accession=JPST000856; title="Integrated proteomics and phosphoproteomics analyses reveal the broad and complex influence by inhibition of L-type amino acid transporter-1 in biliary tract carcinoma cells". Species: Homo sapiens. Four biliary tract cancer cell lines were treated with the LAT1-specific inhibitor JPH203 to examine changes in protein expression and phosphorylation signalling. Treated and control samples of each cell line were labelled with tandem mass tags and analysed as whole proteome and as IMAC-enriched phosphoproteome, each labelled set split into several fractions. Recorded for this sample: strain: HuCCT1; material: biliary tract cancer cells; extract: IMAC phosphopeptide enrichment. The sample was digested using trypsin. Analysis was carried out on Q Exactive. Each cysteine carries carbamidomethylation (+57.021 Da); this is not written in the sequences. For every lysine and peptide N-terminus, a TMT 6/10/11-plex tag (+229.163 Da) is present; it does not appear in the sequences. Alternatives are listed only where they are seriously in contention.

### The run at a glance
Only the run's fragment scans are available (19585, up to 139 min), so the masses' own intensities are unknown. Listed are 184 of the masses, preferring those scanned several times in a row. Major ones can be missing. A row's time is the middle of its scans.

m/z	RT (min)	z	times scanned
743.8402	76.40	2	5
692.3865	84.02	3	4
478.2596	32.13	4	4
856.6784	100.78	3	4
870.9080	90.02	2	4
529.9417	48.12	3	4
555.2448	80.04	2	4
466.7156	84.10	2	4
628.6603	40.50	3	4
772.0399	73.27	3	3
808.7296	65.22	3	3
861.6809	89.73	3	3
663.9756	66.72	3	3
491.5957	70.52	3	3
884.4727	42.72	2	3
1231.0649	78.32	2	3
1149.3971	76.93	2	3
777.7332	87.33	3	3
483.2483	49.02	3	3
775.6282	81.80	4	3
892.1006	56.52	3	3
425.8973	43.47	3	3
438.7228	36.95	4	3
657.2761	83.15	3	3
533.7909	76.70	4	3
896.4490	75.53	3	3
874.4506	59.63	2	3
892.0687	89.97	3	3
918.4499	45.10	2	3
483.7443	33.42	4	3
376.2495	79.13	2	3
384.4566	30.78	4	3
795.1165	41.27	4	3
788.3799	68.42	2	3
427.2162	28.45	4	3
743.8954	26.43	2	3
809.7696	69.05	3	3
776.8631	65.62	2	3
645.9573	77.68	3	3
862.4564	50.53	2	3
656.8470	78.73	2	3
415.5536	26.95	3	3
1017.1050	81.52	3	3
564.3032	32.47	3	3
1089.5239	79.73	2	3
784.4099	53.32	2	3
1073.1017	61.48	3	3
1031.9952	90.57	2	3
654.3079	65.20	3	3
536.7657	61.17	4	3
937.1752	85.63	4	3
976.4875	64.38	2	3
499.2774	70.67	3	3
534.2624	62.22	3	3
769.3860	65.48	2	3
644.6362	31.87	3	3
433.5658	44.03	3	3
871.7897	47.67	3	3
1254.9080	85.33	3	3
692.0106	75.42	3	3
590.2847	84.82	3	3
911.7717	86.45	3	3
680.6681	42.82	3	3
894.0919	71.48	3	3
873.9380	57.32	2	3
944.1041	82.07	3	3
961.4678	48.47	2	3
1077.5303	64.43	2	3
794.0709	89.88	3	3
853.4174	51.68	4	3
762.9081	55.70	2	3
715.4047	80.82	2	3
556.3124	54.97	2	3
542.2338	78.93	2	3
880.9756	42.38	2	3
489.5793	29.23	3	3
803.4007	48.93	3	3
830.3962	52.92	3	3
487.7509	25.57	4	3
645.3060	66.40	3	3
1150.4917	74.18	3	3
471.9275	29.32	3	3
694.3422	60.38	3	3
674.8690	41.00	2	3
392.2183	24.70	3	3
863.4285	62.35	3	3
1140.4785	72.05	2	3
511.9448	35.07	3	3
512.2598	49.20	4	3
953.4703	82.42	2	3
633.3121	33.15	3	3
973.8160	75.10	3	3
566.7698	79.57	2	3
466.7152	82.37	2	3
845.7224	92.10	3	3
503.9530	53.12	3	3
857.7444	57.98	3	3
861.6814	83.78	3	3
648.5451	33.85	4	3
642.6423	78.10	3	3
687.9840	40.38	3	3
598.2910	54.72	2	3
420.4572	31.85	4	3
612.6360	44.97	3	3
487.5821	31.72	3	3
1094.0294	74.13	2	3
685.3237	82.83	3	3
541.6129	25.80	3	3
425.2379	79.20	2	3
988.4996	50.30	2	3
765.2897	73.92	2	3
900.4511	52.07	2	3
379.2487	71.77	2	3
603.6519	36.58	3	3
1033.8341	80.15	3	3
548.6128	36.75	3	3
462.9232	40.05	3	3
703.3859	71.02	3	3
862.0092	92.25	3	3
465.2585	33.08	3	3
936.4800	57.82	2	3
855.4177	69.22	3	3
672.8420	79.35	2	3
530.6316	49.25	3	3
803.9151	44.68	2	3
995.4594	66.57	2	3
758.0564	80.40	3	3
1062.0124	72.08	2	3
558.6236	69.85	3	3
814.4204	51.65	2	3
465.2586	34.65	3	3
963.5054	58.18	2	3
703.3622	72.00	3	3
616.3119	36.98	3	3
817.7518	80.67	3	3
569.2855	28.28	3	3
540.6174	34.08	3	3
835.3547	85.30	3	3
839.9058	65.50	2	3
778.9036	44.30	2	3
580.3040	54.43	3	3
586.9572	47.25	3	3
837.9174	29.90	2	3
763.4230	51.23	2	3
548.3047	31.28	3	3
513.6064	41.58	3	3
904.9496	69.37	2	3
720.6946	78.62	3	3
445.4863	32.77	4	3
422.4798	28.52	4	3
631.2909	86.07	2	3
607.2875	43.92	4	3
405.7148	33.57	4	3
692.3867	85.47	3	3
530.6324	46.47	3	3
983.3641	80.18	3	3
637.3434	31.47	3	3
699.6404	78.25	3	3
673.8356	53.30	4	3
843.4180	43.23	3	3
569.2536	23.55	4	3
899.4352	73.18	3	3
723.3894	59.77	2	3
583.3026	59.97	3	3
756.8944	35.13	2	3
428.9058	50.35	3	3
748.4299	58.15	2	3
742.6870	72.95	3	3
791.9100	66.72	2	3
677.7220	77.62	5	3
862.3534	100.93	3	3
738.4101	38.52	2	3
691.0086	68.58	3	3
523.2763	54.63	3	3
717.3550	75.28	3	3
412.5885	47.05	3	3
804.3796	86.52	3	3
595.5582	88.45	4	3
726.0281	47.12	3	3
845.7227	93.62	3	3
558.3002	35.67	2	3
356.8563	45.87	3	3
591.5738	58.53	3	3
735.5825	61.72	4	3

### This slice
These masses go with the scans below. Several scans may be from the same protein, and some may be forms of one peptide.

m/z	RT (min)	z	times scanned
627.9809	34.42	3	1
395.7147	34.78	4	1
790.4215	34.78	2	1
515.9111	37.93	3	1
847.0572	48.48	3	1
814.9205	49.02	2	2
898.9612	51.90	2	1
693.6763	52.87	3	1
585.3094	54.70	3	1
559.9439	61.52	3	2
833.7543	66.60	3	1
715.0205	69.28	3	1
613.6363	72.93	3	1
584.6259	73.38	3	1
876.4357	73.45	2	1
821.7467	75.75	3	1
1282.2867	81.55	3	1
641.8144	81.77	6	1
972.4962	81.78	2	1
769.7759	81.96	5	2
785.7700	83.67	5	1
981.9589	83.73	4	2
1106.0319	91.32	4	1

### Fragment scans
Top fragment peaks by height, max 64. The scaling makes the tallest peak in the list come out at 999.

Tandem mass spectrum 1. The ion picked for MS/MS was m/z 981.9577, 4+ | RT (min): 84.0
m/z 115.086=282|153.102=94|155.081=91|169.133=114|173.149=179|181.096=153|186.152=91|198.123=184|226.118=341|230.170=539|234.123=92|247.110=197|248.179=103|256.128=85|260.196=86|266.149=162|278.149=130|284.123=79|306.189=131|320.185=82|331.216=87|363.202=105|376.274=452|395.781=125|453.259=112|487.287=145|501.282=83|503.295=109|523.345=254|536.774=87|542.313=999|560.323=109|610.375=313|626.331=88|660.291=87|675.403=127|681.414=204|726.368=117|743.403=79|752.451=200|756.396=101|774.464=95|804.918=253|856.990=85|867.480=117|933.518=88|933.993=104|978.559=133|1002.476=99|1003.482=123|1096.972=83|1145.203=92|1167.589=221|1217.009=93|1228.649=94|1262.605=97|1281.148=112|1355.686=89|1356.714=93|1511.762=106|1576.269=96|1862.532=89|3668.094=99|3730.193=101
Peak annotations: 376.274 y1, 523.345 y2, 610.375 y3, 681.414 y4, 752.451 y5, 867.480 y6, 1355.686 y10, 331.216 b1, 1511.762 y12-H3PO4, 756.396 y12-H3PO4^2, 804.918 y13-H3PO4^2, 1167.589 y19-H3PO4^2, 542.313 b3-H3PO4, 1002.476 b7-H3PO4, 266.149 internal PAP, 230.170 whole tag, 1003.482 b7-H3PO4 13C
Possible peptides:
  TQT(ph)PPVS(ph)PAPQPTEERLPSS(ph)PVYEDAASFK | moderate, 70%
  TQT(ph)PPVS(ph)PAPQPTEERLPS(ph)SPVYEDAASFK | very low, 15%
  other | very low, 15%
The doubt is over which residue is modified.
From: Src substrate cortactin (CTTN, Q14247)

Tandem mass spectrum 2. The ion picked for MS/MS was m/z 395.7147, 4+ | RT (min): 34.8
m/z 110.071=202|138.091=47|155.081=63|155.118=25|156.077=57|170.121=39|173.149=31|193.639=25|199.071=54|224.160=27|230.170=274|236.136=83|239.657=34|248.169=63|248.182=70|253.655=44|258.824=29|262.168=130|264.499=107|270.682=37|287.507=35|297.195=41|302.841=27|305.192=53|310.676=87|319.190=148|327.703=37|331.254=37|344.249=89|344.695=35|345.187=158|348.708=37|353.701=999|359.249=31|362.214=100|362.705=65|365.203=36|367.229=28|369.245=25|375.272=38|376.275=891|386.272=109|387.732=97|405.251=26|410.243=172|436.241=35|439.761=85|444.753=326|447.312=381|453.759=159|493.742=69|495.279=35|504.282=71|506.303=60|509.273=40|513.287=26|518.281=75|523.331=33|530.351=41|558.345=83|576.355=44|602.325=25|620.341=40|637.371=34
Peak annotations: 376.275 y1, 447.312 y2, 224.160 y2^2, 576.355 y3, 386.272 b1, 193.639 b1^2, 523.331 b2, 262.168 b2^2, 637.371 b3, 319.190 b3^2, 359.249 y1-NH3, 558.345 y3-H2O, 506.303 b2-NH3, 253.655 b2-NH3^2, 620.341 b3-NH3, 310.676 b3-NH3^2, 353.701 b4-H3PO4^2, 410.243 b5-H3PO4^2, 453.759 b6-H3PO4^2, 493.742 b6-H2O^2, 518.281 b7-H3PO4^2, 110.071 immonium H, 230.170 whole tag
Possible peptides:
  RHNS(ph)ISEAK | high, 95%
From: 1-phosphatidylinositol 4,5-bisphosphate phosphodiesterase beta-3 (PLCB3, Q01970)

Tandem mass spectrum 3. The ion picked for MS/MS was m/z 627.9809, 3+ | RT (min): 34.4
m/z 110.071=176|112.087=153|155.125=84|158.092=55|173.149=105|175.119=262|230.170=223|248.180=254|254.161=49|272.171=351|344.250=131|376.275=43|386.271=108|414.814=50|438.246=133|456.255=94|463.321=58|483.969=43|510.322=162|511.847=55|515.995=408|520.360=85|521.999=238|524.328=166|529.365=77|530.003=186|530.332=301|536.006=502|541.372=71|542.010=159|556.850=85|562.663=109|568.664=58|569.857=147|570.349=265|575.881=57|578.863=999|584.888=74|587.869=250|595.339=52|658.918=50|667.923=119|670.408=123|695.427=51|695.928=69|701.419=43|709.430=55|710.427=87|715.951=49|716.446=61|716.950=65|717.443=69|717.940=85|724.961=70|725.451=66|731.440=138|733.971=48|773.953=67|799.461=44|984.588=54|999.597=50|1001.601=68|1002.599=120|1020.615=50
Peak annotations: none
Possible peptides: no peptide assigned

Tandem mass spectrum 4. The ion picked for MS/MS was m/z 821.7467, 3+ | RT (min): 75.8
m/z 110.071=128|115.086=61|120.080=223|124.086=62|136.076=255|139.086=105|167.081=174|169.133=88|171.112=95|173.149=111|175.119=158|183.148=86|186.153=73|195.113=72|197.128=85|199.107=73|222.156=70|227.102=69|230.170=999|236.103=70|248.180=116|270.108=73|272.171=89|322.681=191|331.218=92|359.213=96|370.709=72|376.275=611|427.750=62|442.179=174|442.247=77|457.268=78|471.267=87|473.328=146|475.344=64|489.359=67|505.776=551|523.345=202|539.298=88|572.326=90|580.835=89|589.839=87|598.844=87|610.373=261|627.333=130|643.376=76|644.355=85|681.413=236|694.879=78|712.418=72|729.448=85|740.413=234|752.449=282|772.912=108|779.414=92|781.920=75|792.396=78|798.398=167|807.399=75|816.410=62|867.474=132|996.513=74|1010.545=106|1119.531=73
Peak annotations: 376.275 y1, 523.345 y2, 610.373 y3, 681.413 y4, 752.449 y5, 867.474 y6, 996.513 y7, 359.213 b1, 644.355 b3, 322.681 b3^2, 427.750 b5^2, 471.267 b6^2, 627.333 b3-NH3, 740.413 b4-NH3, 370.709 b4-NH3^2, 1010.545 b7-H3PO4, 505.776 b7-H3PO4^2, 807.399 b12-H3PO4^2, 331.218 a1, 169.133 internal PV-CO, 197.128 internal PV, 120.080 immonium F, 136.076 immonium Y, 230.170 whole tag
Possible peptides:
  EERLPSS(ph)PVYEDAASFK | high, 95%
From: Src substrate cortactin (CTTN, Q14247)

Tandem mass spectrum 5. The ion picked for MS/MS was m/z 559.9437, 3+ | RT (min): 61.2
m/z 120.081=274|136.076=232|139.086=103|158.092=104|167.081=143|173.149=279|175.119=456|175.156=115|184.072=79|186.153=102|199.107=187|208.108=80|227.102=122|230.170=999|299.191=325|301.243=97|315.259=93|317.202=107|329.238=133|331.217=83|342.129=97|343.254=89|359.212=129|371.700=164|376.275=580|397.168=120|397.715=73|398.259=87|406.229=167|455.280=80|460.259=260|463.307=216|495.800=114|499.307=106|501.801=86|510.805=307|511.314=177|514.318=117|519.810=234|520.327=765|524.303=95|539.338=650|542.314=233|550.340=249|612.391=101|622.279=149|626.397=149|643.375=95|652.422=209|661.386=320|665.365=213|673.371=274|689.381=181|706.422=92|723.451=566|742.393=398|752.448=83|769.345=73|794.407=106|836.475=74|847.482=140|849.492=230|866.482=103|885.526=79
Peak annotations: 376.275 y1, 463.307 y2, 550.340 y3, 665.365 y4, 794.407 y5, 329.238 b1, 398.259 b2-H3PO4, 455.280 b3-H3PO4, 542.314 b4-H3PO4, 622.279 b4-H2O, 689.381 b5-H3PO4, 769.345 b5-H2O, 301.243 a1, 342.129 internal PED, 120.081 immonium F, 230.170 whole tag
Possible peptides:
  VS(ph)GSFPEDSSK | very high, 98%
From: Syntaxin-7 (STX7, O15400)

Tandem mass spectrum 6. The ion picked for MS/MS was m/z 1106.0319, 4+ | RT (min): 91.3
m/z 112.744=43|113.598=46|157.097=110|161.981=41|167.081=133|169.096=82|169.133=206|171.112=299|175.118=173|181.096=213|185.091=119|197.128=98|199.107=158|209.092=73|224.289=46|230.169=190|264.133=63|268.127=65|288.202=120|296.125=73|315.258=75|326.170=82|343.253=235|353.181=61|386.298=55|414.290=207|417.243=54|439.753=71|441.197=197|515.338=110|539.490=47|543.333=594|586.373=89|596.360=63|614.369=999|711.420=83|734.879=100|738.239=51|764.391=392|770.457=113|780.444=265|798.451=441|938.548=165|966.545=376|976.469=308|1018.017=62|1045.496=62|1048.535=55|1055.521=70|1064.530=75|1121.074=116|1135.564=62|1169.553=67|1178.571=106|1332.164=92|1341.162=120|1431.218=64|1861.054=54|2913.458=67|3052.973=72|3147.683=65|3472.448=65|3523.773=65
Peak annotations: none
Possible peptides: no reliable match

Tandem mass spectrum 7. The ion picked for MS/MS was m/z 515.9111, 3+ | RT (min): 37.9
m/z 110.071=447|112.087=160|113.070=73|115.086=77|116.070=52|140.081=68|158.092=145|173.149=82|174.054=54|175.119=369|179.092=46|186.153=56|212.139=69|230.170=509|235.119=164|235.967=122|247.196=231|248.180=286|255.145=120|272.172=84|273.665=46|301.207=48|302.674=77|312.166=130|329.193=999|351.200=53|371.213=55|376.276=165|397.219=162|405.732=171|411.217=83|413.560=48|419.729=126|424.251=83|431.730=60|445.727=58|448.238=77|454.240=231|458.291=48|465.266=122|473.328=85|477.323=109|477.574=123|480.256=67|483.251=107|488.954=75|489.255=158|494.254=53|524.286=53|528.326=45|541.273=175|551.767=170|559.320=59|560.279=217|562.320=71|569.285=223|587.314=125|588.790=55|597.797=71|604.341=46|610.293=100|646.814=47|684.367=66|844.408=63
Peak annotations: none
Possible peptides: no reliable match

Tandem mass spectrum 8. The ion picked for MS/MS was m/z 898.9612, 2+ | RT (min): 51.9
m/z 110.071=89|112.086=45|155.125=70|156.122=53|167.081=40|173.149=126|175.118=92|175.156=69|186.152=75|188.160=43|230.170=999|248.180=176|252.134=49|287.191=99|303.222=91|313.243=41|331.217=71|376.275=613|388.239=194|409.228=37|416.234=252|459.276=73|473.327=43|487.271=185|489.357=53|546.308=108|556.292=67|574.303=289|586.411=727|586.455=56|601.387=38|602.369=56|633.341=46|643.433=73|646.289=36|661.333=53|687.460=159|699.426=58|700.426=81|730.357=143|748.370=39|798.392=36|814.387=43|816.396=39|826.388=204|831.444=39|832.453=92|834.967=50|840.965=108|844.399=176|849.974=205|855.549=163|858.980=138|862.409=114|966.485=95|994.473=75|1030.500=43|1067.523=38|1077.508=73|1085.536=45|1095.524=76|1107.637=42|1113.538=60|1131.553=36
Peak annotations: 376.275 y1, 489.357 y2, 586.411 y3, 687.460 y4, 855.549 y6, 287.191 b1, 416.234 b2, 487.271 b3, 574.303 b4, 661.333 b5, 556.292 b4-H2O, 730.357 b6-H3PO4, 844.399 b7-H3PO4, 1113.538 b10-H3PO4, 388.239 a2, 459.276 a3, 546.308 a4, 633.341 a5, 849.974 p-H3PO4^2, 230.170 whole tag
Possible peptides:
  GEASSS(ph)NPATPIK | moderate, 80%
  GEASSSNPAT(ph)PIK | very low, 15%
The doubt is over which residue is modified.
From: Golgin subfamily A member 3 (GOLGA3, Q08378)

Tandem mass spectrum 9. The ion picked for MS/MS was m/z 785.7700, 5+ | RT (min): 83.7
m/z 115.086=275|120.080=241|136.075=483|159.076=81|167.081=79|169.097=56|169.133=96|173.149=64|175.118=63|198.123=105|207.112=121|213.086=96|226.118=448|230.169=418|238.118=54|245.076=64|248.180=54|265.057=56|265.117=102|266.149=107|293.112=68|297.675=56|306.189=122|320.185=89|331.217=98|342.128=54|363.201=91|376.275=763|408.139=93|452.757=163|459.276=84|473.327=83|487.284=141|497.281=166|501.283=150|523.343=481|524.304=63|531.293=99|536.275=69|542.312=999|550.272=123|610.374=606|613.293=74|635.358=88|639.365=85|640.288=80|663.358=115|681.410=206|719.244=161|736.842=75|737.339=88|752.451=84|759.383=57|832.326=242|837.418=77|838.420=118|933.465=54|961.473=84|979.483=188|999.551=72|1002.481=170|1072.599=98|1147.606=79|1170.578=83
Peak annotations: 376.275 y1, 523.343 y2, 610.374 y3, 681.410 y4, 752.451 y5, 331.217 b1, 459.276 b2, 640.288 b3, 737.339 b4, 933.465 b6, 979.483 y7-NH3, 542.312 b3-H3PO4, 639.365 b4-H3PO4, 1002.481 b7-H3PO4, 1170.578 b9-H3PO4, 159.076 internal AS, 169.097 internal PA, 198.123 internal PQ-CO, 226.118 internal PQ, 245.076 internal ED, 265.057 internal S(ph)P, 265.117 internal YE-CO, 266.149 internal PAP, 293.112 internal YE, 408.139 internal YED, 613.293 internal PTEER, 120.080 immonium F, 136.075 immonium Y, 230.169 whole tag
Possible peptides:
  TQT(ph)PPVS(ph)PAPQPTEERLPSS(ph)PVYEDAASFK | low, 45%
  TQT(ph)PPVS(ph)PAPQPTEERLPSSPVY(ph)EDAASFK | very low, 30%
  TQT(ph)PPVS(ph)PAPQPTEERLPS(ph)SPVYEDAASFK | very low, 10%
  TQT(ph)PPVS(ph)PAPQPT(ph)EERLPSSPVYEDAASFK | very low, 5%
The doubt is over which residue is modified.
From: Src substrate cortactin (CTTN, Q14247)

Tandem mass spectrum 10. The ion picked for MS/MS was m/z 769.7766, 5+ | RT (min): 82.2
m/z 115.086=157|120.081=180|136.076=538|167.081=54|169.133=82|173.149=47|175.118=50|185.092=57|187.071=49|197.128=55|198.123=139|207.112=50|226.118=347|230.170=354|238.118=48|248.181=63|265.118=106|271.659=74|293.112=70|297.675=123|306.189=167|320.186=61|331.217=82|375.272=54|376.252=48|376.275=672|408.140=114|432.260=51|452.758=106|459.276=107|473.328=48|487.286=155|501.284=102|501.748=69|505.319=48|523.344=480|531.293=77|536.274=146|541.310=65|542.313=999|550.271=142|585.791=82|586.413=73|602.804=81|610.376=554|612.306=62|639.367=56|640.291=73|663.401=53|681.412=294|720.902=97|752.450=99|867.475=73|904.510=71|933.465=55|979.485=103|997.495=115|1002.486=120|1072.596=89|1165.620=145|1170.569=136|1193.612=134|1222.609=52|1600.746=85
Compared with scan 4, this peptide measures about 1381.63 Da heavier. The peaks in common include scan 4's y1, y2, y3, y4, y5 and y6.
Peak annotations: 376.275 y1, 523.344 y2, 610.376 y3, 681.412 y4, 752.450 y5, 867.475 y6, 331.217 b1, 459.276 b2, 640.291 b3, 933.465 b6, 663.401 y4-H2O, 979.485 y7-NH3, 542.313 b3-H3PO4, 639.367 b4-H3PO4, 1002.486 b7-H3PO4, 1170.569 b9-H3PO4, 167.081 internal PS-H2O, 169.133 internal PV-CO, 185.092 internal PS, 187.071 internal DA, 197.128 internal PV, 198.123 internal PQ-CO, 226.118 internal PQ, 265.118 internal YE-CO, 293.112 internal YE, 408.140 internal YED, 120.081 immonium F, 136.076 immonium Y, 230.170 whole tag
Possible peptides:
  TQT(ph)PPVS(ph)PAPQPTEERLPSSPVYEDAASFK | high, 90%
From: Src substrate cortactin (CTTN, Q14247)

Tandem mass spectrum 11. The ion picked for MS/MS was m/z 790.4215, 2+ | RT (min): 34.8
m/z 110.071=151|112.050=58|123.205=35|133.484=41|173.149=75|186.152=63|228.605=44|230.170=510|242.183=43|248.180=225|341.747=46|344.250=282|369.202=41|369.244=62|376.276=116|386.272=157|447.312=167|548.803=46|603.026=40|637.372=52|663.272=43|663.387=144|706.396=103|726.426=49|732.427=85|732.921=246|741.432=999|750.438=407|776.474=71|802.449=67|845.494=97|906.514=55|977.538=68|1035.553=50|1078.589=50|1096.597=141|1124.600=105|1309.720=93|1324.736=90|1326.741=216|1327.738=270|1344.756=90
Same neutral mass as scan 2, at another charge and at about the same time. Recurring here: scan 2's b1, b3, y1 and y2.
Peak annotations: 376.276 y1, 447.312 y2, 663.387 y4, 776.474 y5, 386.272 b1, 637.372 b3, 845.494 y6-H3PO4, 1096.597 y8-H3PO4, 548.803 y8-H3PO4^2, 706.396 b4-H3PO4, 906.514 b6-H3PO4, 1035.553 b7-H3PO4, 741.432 p-H3PO4^2, 110.071 immonium H, 230.170 whole tag
Possible peptides:
  RHNS(ph)ISEAK | very high, 99%
From: 1-phosphatidylinositol 4,5-bisphosphate phosphodiesterase beta-3 (PLCB3, Q01970)

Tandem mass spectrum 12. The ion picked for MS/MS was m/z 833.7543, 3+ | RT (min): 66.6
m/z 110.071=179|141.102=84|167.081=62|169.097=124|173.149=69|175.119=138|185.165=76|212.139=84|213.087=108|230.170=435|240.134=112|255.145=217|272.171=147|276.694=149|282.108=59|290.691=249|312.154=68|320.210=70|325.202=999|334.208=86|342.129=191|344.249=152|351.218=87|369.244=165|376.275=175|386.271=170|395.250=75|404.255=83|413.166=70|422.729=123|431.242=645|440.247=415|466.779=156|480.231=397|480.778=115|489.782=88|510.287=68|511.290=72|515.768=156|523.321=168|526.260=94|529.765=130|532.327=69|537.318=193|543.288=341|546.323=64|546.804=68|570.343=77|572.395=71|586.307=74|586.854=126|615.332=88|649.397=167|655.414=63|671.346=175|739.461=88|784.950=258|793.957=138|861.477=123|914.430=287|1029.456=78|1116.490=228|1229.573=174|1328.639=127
Peak annotations: 175.119 y1, 272.171 y2, 543.288 y5, 671.346 y6, 914.430 y8, 1029.456 y9, 1116.490 y10, 1229.573 y11, 1328.639 y12, 386.271 b1, 290.691 b3^2, 480.231 b6^2, 529.765 b7^2, 586.307 b8^2, 255.145 y2-NH3, 526.260 y5-NH3, 649.397 b4-H3PO4, 325.202 b4-H3PO4^2, 861.477 b6-H3PO4, 431.242 b6-H3PO4^2, 480.778 b7-H3PO4^2, 537.318 b8-H3PO4^2, 586.854 b9-H3PO4^2, 213.087 internal PD, 312.154 internal PDV, 230.170 whole tag
Possible peptides:
  RPPS(ph)PDVIVLSDNEQPSSPR | very high, 99%
From: Transcriptional repressor p66-alpha (GATAD2A, Q86YP4)

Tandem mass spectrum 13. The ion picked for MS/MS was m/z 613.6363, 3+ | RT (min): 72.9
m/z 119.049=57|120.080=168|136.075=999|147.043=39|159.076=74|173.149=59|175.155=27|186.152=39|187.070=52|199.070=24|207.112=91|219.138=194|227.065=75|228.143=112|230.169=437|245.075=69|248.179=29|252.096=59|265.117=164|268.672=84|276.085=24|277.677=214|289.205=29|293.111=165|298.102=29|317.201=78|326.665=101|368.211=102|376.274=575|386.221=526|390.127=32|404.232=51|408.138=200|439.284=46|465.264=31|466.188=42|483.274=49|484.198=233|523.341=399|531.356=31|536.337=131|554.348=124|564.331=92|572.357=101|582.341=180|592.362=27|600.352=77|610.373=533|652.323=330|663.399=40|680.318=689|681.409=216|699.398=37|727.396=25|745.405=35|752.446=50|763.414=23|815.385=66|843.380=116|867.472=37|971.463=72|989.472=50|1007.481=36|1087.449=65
Compared with scan 4, this peptide measures about 624.33 Da lighter. Recurring here: scan 4's y1, y2, y3, y4, y5 and y6.
Peak annotations: 376.274 y1, 523.341 y2, 610.373 y3, 681.409 y4, 752.446 y5, 867.472 y6, 317.201 b1, 484.198 b2, 680.318 b4, 843.380 b5, 1087.449 b7, 592.362 y3-H2O, 663.399 y4-H2O, 368.211 y5-NH3^2, 386.221 b2-H3PO4, 466.188 b2-H2O, 483.274 b3-H3PO4, 582.341 b4-H3PO4, 745.405 b5-H3PO4, 989.472 b7-H3PO4, 289.205 a1, 652.323 a4, 815.385 a5, 159.076 internal AS, 187.070 internal DA, 227.065 internal ED-H2O, 245.075 internal ED, 265.117 internal YE-CO, 293.111 internal YE, 390.127 internal YED-H2O, 408.138 internal YED, 120.080 immonium F, 136.075 immonium Y, 230.169 whole tag
Possible peptides:
  SS(ph)PVYEDAASFK | very high, 99%
From: Src substrate cortactin (CTTN, Q14247)

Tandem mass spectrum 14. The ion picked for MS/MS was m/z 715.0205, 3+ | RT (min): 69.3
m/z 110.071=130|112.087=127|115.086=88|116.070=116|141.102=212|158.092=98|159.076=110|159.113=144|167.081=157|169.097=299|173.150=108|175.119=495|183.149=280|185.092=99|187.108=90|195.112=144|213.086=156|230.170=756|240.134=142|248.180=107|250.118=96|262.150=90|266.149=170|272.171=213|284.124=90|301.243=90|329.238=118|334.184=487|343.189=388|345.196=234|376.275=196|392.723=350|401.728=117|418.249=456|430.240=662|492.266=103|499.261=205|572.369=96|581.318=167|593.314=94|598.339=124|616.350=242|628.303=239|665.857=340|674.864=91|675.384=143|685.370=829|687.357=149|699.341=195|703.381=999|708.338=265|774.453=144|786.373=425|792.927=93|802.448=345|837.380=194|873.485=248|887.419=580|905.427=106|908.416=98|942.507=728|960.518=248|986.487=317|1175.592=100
Peak annotations: 175.119 y1, 262.150 y2, 430.240 y4, 418.249 b2, 616.350 b4, 703.381 b5, 802.448 b6, 873.485 b7, 960.518 b8, 158.092 y1-NH3, 499.261 y5-H3PO4, 628.303 y6-H3PO4, 699.341 y7-H3PO4, 786.373 y8-H3PO4, 887.419 y9-H3PO4, 986.487 y10-H3PO4, 598.339 b4-H2O, 685.370 b5-H2O, 942.507 b8-H2O, 675.384 a5, 774.453 a6, 141.102 internal PA-CO, 159.076 internal AS, 159.113 internal SV-CO, 169.097 internal PA, 187.108 internal SV, 112.087 immonium R-NH3, 230.170 whole tag
Possible peptides:
  STPTSVASVVTSAES(ph)PASR | very high, 99%
From: Transcriptional repressor p66-alpha (GATAD2A, Q86YP4)

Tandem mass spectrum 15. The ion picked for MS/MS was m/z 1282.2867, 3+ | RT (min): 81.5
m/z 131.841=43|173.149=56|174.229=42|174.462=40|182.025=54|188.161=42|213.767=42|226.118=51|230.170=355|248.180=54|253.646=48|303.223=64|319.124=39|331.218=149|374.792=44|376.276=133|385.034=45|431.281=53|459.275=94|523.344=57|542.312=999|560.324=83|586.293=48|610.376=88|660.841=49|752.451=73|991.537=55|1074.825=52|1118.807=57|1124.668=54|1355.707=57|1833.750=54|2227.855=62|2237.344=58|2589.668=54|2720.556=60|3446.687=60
Peak annotations: 376.276 y1, 523.344 y2, 610.376 y3, 752.451 y5, 1355.707 y10, 331.218 b1, 459.275 b2, 560.324 b3, 542.312 b3-H2O, 303.223 a1, 431.281 a2, 226.118 internal PQ, 230.170 whole tag
Possible peptides:
  TQTPPVS(ph)PAPQPTEERLPSS(ph)PVYEDAASFK | low, 50%
  TQTPPVS(ph)PAPQPTEERLPS(ph)SPVYEDAASFK | very low, 10%
  TQT(ph)PPVSPAPQPTEERLPSS(ph)PVYEDAASFK | very low, 10%
  TQT(ph)PPVS(ph)PAPQPTEERLPSSPVYEDAASFK | very low, 10%
  other | very low, 20%
The doubt is over which residue is modified.
From: Src substrate cortactin (CTTN, Q14247), if the peptide is right

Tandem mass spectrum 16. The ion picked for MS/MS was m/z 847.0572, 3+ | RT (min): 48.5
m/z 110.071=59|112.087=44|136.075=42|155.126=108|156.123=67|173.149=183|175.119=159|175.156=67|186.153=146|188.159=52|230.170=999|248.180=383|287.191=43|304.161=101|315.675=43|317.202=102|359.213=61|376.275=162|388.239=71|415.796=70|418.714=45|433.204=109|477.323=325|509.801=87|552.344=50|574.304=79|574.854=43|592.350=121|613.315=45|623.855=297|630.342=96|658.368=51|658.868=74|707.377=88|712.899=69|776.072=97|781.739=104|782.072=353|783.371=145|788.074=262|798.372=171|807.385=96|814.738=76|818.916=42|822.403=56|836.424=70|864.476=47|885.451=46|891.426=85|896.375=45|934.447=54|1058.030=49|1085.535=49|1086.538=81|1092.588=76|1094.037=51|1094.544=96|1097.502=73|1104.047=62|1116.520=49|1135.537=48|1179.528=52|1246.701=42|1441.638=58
Peak annotations: 376.275 y1, 477.323 y2, 592.350 y3, 707.377 y4, 822.403 y5, 317.202 b1, 388.239 b2, 574.304 b4, 509.801 b6^2, 1246.701 b8, 623.855 b8^2, 891.426 y6-H3PO4, 934.447 y12-H3PO4^2, 658.368 b9-H3PO4^2, 110.071 immonium H, 230.170 whole tag, 658.868 b9-H3PO4^2 13C
Possible peptides:
  SAGESKLDS(ph)HS(ph)DDDTK | very high, 99%
From: Centrosome-associated protein 350 (CEP350, Q5VT06)

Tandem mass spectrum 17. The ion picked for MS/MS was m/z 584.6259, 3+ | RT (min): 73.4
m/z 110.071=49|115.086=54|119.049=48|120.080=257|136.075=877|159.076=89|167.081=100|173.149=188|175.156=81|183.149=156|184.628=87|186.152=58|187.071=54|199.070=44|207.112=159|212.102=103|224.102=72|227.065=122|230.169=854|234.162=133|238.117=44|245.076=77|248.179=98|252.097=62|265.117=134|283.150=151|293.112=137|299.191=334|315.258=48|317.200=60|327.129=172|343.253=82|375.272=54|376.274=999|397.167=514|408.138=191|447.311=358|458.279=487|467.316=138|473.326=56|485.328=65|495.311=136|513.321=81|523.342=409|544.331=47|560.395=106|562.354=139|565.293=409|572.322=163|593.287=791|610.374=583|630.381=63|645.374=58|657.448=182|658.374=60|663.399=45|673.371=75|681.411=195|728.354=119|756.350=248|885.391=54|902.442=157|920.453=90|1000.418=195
Relative to scan 13, this peptide measures about 87.03 Da lighter. Shared peaks include that scan's y1, y2, y3 and y4. Moved by the same mass: that scan's b2 to 397.167 (b1 here), b4 to 593.287 (b3 here), b5 to 756.350 (b4 here), b7 to 1000.418 (b6 here).
Peak annotations: 376.274 y1, 523.342 y2, 610.374 y3, 681.411 y4, 397.167 b1, 593.287 b3, 756.350 b4, 885.391 b5, 1000.418 b6, 663.399 y4-H2O, 495.311 b3-H3PO4, 658.374 b4-H3PO4, 902.442 b6-H3PO4, 565.293 a3, 728.354 a4, 159.076 internal AS, 187.071 internal DA, 227.065 internal ED-H2O, 245.076 internal ED, 265.117 internal YE-CO, 293.112 internal YE, 408.138 internal YED, 120.080 immonium F, 136.075 immonium Y, 230.169 whole tag
Possible peptides:
  S(ph)PVYEDAASFK | very high, 99%
From: Src substrate cortactin (CTTN, Q14247)

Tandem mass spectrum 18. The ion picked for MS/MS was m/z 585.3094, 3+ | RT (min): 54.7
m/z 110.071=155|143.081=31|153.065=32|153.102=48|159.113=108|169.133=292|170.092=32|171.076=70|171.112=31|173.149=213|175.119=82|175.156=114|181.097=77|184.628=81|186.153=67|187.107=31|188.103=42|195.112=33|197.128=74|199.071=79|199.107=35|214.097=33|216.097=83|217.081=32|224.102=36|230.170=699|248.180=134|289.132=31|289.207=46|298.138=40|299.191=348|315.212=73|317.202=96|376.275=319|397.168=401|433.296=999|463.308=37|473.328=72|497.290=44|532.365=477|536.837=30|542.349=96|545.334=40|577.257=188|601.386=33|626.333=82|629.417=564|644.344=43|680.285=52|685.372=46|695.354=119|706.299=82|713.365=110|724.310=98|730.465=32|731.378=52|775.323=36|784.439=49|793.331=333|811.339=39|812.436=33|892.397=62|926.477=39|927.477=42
Peak annotations: 376.275 y1, 433.296 y2, 532.365 y3, 629.417 y4, 315.212 y4^2, 730.465 y5, 397.168 b1, 724.310 b4, 811.339 b5, 497.290 b3-H3PO4, 577.257 b3-H2O, 626.333 b4-H3PO4, 706.299 b4-H2O, 713.365 b5-H3PO4, 793.331 b5-H2O, 812.436 b6-H3PO4, 892.397 b6-H2O, 926.477 b7-H3PO4, 159.113 internal SV-CO, 169.133 internal PV-CO, 171.112 internal PT-CO, 181.097 internal PT-H2O, 187.107 internal SV, 188.103 internal NT-CO, 197.128 internal PV, 199.071 internal ES-H2O, 199.107 internal PT, 216.097 internal NT, 217.081 internal ES, 230.170 whole tag, 927.477 b7-H3PO4 13C
Possible peptides:
  S(ph)PTESVNTPVGK | very high, 98%
From: MAP kinase-activating death domain protein (MADD, Q8WXG6)

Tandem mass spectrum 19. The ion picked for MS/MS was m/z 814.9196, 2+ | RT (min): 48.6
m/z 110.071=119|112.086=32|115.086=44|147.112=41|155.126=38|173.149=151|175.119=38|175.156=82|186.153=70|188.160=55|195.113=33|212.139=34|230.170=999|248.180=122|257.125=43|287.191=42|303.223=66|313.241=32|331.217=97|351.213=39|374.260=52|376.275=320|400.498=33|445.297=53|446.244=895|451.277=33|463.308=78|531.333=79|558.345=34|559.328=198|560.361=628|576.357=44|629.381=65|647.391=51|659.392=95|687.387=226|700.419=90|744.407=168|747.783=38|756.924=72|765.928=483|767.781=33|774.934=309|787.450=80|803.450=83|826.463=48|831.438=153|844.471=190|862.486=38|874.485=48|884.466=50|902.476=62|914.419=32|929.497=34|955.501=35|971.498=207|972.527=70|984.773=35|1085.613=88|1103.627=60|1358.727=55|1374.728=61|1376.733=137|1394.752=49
Peak annotations: 376.275 y1, 463.308 y2, 560.361 y3, 331.217 b1, 446.244 b2, 559.328 b3, 687.387 b4, 744.407 b5, 831.438 b6, 902.476 b7, 445.297 y2-H2O, 629.381 y4-H3PO4, 700.419 y5-H3PO4, 787.450 y6-H3PO4, 844.471 y7-H3PO4, 972.527 y8-H3PO4, 1085.613 y9-H3PO4, 884.466 b7-H2O, 971.498 b8-H3PO4, 303.223 a1, 531.333 a3, 659.392 a4, 803.450 a6, 874.485 a7, 765.928 p-H3PO4^2, 230.170 whole tag
Possible peptides:
  TDLQGSAS(ph)PSK | very high, 99%
From: Phosphofurin acidic cluster sorting protein 1 (PACS1, Q6VY07)

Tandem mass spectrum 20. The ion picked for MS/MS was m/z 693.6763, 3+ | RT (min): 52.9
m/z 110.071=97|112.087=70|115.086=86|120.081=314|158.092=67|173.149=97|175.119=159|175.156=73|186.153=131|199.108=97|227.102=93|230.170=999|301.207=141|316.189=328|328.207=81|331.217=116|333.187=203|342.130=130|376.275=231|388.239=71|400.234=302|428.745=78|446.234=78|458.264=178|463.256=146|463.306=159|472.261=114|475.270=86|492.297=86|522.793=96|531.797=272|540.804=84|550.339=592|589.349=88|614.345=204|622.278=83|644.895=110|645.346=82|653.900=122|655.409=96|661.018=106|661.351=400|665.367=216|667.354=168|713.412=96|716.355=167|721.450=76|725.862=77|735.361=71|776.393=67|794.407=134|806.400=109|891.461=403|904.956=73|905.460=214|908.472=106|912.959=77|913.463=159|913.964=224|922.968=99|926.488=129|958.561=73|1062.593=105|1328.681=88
Against scan 5, the neutral mass is about 401.20 Da heavier. Shared peaks include scan 5's y1, y2, y3, y4 and y5.
Peak annotations: 376.275 y1, 463.306 y2, 550.339 y3, 665.367 y4, 333.187 y4^2, 794.407 y5, 891.461 y6, 446.234 y6^2, 301.207 b1, 388.239 b2, 475.270 b3, 316.189 b4^2, 776.393 y5-H2O, 614.345 b4-NH3, 713.412 b5-NH3, 400.234 b6-H3PO4^2, 428.745 b7-H3PO4^2, 472.261 b8-H3PO4^2, 716.355 b12-H3PO4^2, 661.018 p-H3PO4^3, 199.108 internal PE-CO, 227.102 internal PE, 342.130 internal PED, 112.087 immonium R-NH3, 120.081 immonium F, 230.170 whole tag
Possible peptides:
  ASSRVS(ph)GSFPEDSSK | very high, 98%
From: Syntaxin-7 (STX7, O15400)

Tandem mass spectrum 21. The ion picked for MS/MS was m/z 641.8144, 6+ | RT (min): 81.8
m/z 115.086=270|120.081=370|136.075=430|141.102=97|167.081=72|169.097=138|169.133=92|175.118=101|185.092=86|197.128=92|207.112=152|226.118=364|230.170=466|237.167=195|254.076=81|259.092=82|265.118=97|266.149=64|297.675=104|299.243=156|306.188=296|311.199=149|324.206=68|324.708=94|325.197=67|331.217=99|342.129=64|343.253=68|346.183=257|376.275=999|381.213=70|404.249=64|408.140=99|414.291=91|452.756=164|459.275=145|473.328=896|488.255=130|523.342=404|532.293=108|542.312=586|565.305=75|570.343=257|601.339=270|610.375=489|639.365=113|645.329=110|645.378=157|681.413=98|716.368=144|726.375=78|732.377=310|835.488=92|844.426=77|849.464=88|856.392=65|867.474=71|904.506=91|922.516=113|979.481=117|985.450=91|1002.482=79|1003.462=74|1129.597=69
Peak annotations: 376.275 y1, 523.342 y2, 610.375 y3, 681.413 y4, 867.474 y6, 331.217 b1, 459.275 b2, 849.464 y6-H2O, 542.312 b3-H3PO4, 639.365 b4-H3PO4, 835.488 b6-H3PO4, 922.516 b7-H3PO4, 1002.482 b7-H2O, 1003.462 b7-NH3, 266.149 internal PAP, 381.213 internal PPVS, 408.140 internal YED, 726.375 internal PTEERL, 120.081 immonium F, 136.075 immonium Y, 230.170 whole tag
Possible peptides:
  TQT(ph)PPVSPAPQPTEERLPSS(ph)PVYEDAASFK isolated at M+1 | very low, 35%
  TQT(ph)PPVSPAPQPTEERLPSSPVY(ph)EDAASFK isolated at M+1 | very low, 30%
  TQT(ph)PPVS(ph)PAPQPTEERLPSSPVYEDAASFK isolated at M+1 | very low, 10%
  TQT(ph)PPVSPAPQPTEERLPS(ph)SPVYEDAASFK isolated at M+1 | very low, 5%
  other | very low, 20%
The doubt is over which residue is modified.
From: Src substrate cortactin (CTTN, Q14247)

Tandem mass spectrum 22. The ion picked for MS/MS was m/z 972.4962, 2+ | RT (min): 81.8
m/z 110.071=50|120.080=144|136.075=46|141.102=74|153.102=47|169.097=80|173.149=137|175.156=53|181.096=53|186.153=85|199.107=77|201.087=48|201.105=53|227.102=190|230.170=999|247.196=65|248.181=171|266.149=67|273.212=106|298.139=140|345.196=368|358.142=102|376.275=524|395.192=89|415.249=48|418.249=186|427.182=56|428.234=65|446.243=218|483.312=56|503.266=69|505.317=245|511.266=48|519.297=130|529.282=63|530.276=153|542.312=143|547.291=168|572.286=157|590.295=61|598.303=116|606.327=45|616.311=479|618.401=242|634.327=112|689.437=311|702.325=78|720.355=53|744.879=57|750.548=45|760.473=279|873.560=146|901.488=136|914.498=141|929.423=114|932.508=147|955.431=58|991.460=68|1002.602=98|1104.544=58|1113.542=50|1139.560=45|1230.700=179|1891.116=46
Peak annotations: 376.275 y1, 505.317 y2, 618.401 y3, 689.437 y4, 760.473 y5, 873.560 y6, 1002.602 y7, 1230.700 y9, 345.196 b1, 446.243 b2, 547.291 b3, 428.234 b2-H2O, 529.282 b3-H2O, 616.311 b4-H3PO4, 418.249 a2, 519.297 a3, 358.142 internal PME, 230.170 whole tag
Possible peptides:
  DTTS(ph)PMELAALEK | very high, 99%
From: Phosphofurin acidic cluster sorting protein 1 (PACS1, Q6VY07)

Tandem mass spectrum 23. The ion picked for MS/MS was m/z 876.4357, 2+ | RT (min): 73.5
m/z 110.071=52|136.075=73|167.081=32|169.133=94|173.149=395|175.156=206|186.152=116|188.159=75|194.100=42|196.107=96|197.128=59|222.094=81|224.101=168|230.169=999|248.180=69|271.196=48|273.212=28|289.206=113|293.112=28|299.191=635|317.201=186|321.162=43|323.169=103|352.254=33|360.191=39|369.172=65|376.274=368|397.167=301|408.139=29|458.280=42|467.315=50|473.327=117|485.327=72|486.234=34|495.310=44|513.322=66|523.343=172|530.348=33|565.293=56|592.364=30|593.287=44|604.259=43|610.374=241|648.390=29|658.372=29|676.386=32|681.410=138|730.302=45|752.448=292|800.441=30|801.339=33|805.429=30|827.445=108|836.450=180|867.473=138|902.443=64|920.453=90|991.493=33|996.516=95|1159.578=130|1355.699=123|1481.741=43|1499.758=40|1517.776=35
Same neutral mass as scan 17, in a different charge state and at about the same time. The peaks in common include scan 17's b1, b3, y1, y2, y3 and y4.
Peak annotations: 376.274 y1, 523.343 y2, 610.374 y3, 681.410 y4, 752.448 y5, 867.473 y6, 996.516 y7, 1159.578 y8, 1355.699 y10, 397.167 b1, 593.287 b3, 592.364 y3-H2O, 495.310 b3-H3PO4, 658.372 b4-H3PO4, 902.443 b6-H3PO4, 369.172 a1, 565.293 a3, 827.445 p-H3PO4^2, 360.191 internal PVY, 408.139 internal YED, 604.259 internal PVYED, 136.075 immonium Y, 230.169 whole tag
Possible peptides:
  S(ph)PVYEDAASFK | very high, 99%
From: Src substrate cortactin (CTTN, Q14247)

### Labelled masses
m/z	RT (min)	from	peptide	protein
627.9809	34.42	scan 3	unknown	-
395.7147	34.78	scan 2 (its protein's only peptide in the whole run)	RHNS(ph)ISEAK	PLCB3 (rests on one peptide)
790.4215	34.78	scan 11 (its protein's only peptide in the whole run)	RHNS(ph)ISEAK	PLCB3 (rests on one peptide)
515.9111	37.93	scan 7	unknown	-
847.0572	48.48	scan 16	SAGESKLDS(ph)HS(ph)DDDTK	CEP350
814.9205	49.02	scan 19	TDLQGSAS(ph)PSK	PACS1
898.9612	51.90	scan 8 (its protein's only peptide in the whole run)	GEASSS(ph)NPATPIK (site uncertain)	GOLGA3 (rests on one peptide)
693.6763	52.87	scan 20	ASSRVS(ph)GSFPEDSSK	STX7
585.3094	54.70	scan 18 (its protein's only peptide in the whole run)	S(ph)PTESVNTPVGK	MADD (rests on one peptide)
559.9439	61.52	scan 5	VS(ph)GSFPEDSSK	STX7
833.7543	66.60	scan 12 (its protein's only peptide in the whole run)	RPPS(ph)PDVIVLSDNEQPSSPR	GATAD2A (rests on one peptide)
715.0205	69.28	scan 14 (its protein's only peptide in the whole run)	STPTSVASVVTSAES(ph)PASR	GATAD2A (rests on one peptide)
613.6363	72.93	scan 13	SS(ph)PVYEDAASFK	CTTN
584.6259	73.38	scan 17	S(ph)PVYEDAASFK	CTTN
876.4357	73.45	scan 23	S(ph)PVYEDAASFK	CTTN
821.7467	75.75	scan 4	EERLPSS(ph)PVYEDAASFK	CTTN
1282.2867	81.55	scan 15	TQTPPVS(ph)PAPQPTEERLPSS(ph)PVYEDAASFK (only a guess)	CTTN, if the peptide is right
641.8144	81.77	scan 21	TQT(ph)PPVSPAPQPTEERLPSS(ph)PVYEDAASFK isolated at M+1 (site uncertain)	CTTN
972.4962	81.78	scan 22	DTTS(ph)PMELAALEK	PACS1
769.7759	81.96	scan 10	TQT(ph)PPVS(ph)PAPQPTEERLPSSPVYEDAASFK	CTTN
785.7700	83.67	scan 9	TQT(ph)PPVS(ph)PAPQPTEERLPSS(ph)PVYEDAASFK (site uncertain)	CTTN
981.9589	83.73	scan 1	TQT(ph)PPVS(ph)PAPQPTEERLPSS(ph)PVYEDAASFK (site uncertain)	CTTN
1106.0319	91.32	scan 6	unknown	-

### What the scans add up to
- Scans 1, 4, 9, 10, 13, 17, 21 and 23: 4 peptides of Src substrate cortactin (CTTN, Q14247). These scans cover residues 399-428 of its 550 residues. Scan 15 may belong here too.
- Scans 5 and 20: 2 peptides of Syntaxin-7 (STX7, O15400). These scans cover residues 124-138 of its 261 residues.
- Scans 12 and 14: 2 peptides of Transcriptional repressor p66-alpha (GATAD2A, Q86YP4). These scans cover residues 97-116 and 326-344 of its 633 residues.
- Scans 19 and 22: 2 peptides of Phosphofurin acidic cluster sorting protein 1 (PACS1, Q6VY07). These scans cover residues 427-439 and 488-498 of its 963 residues.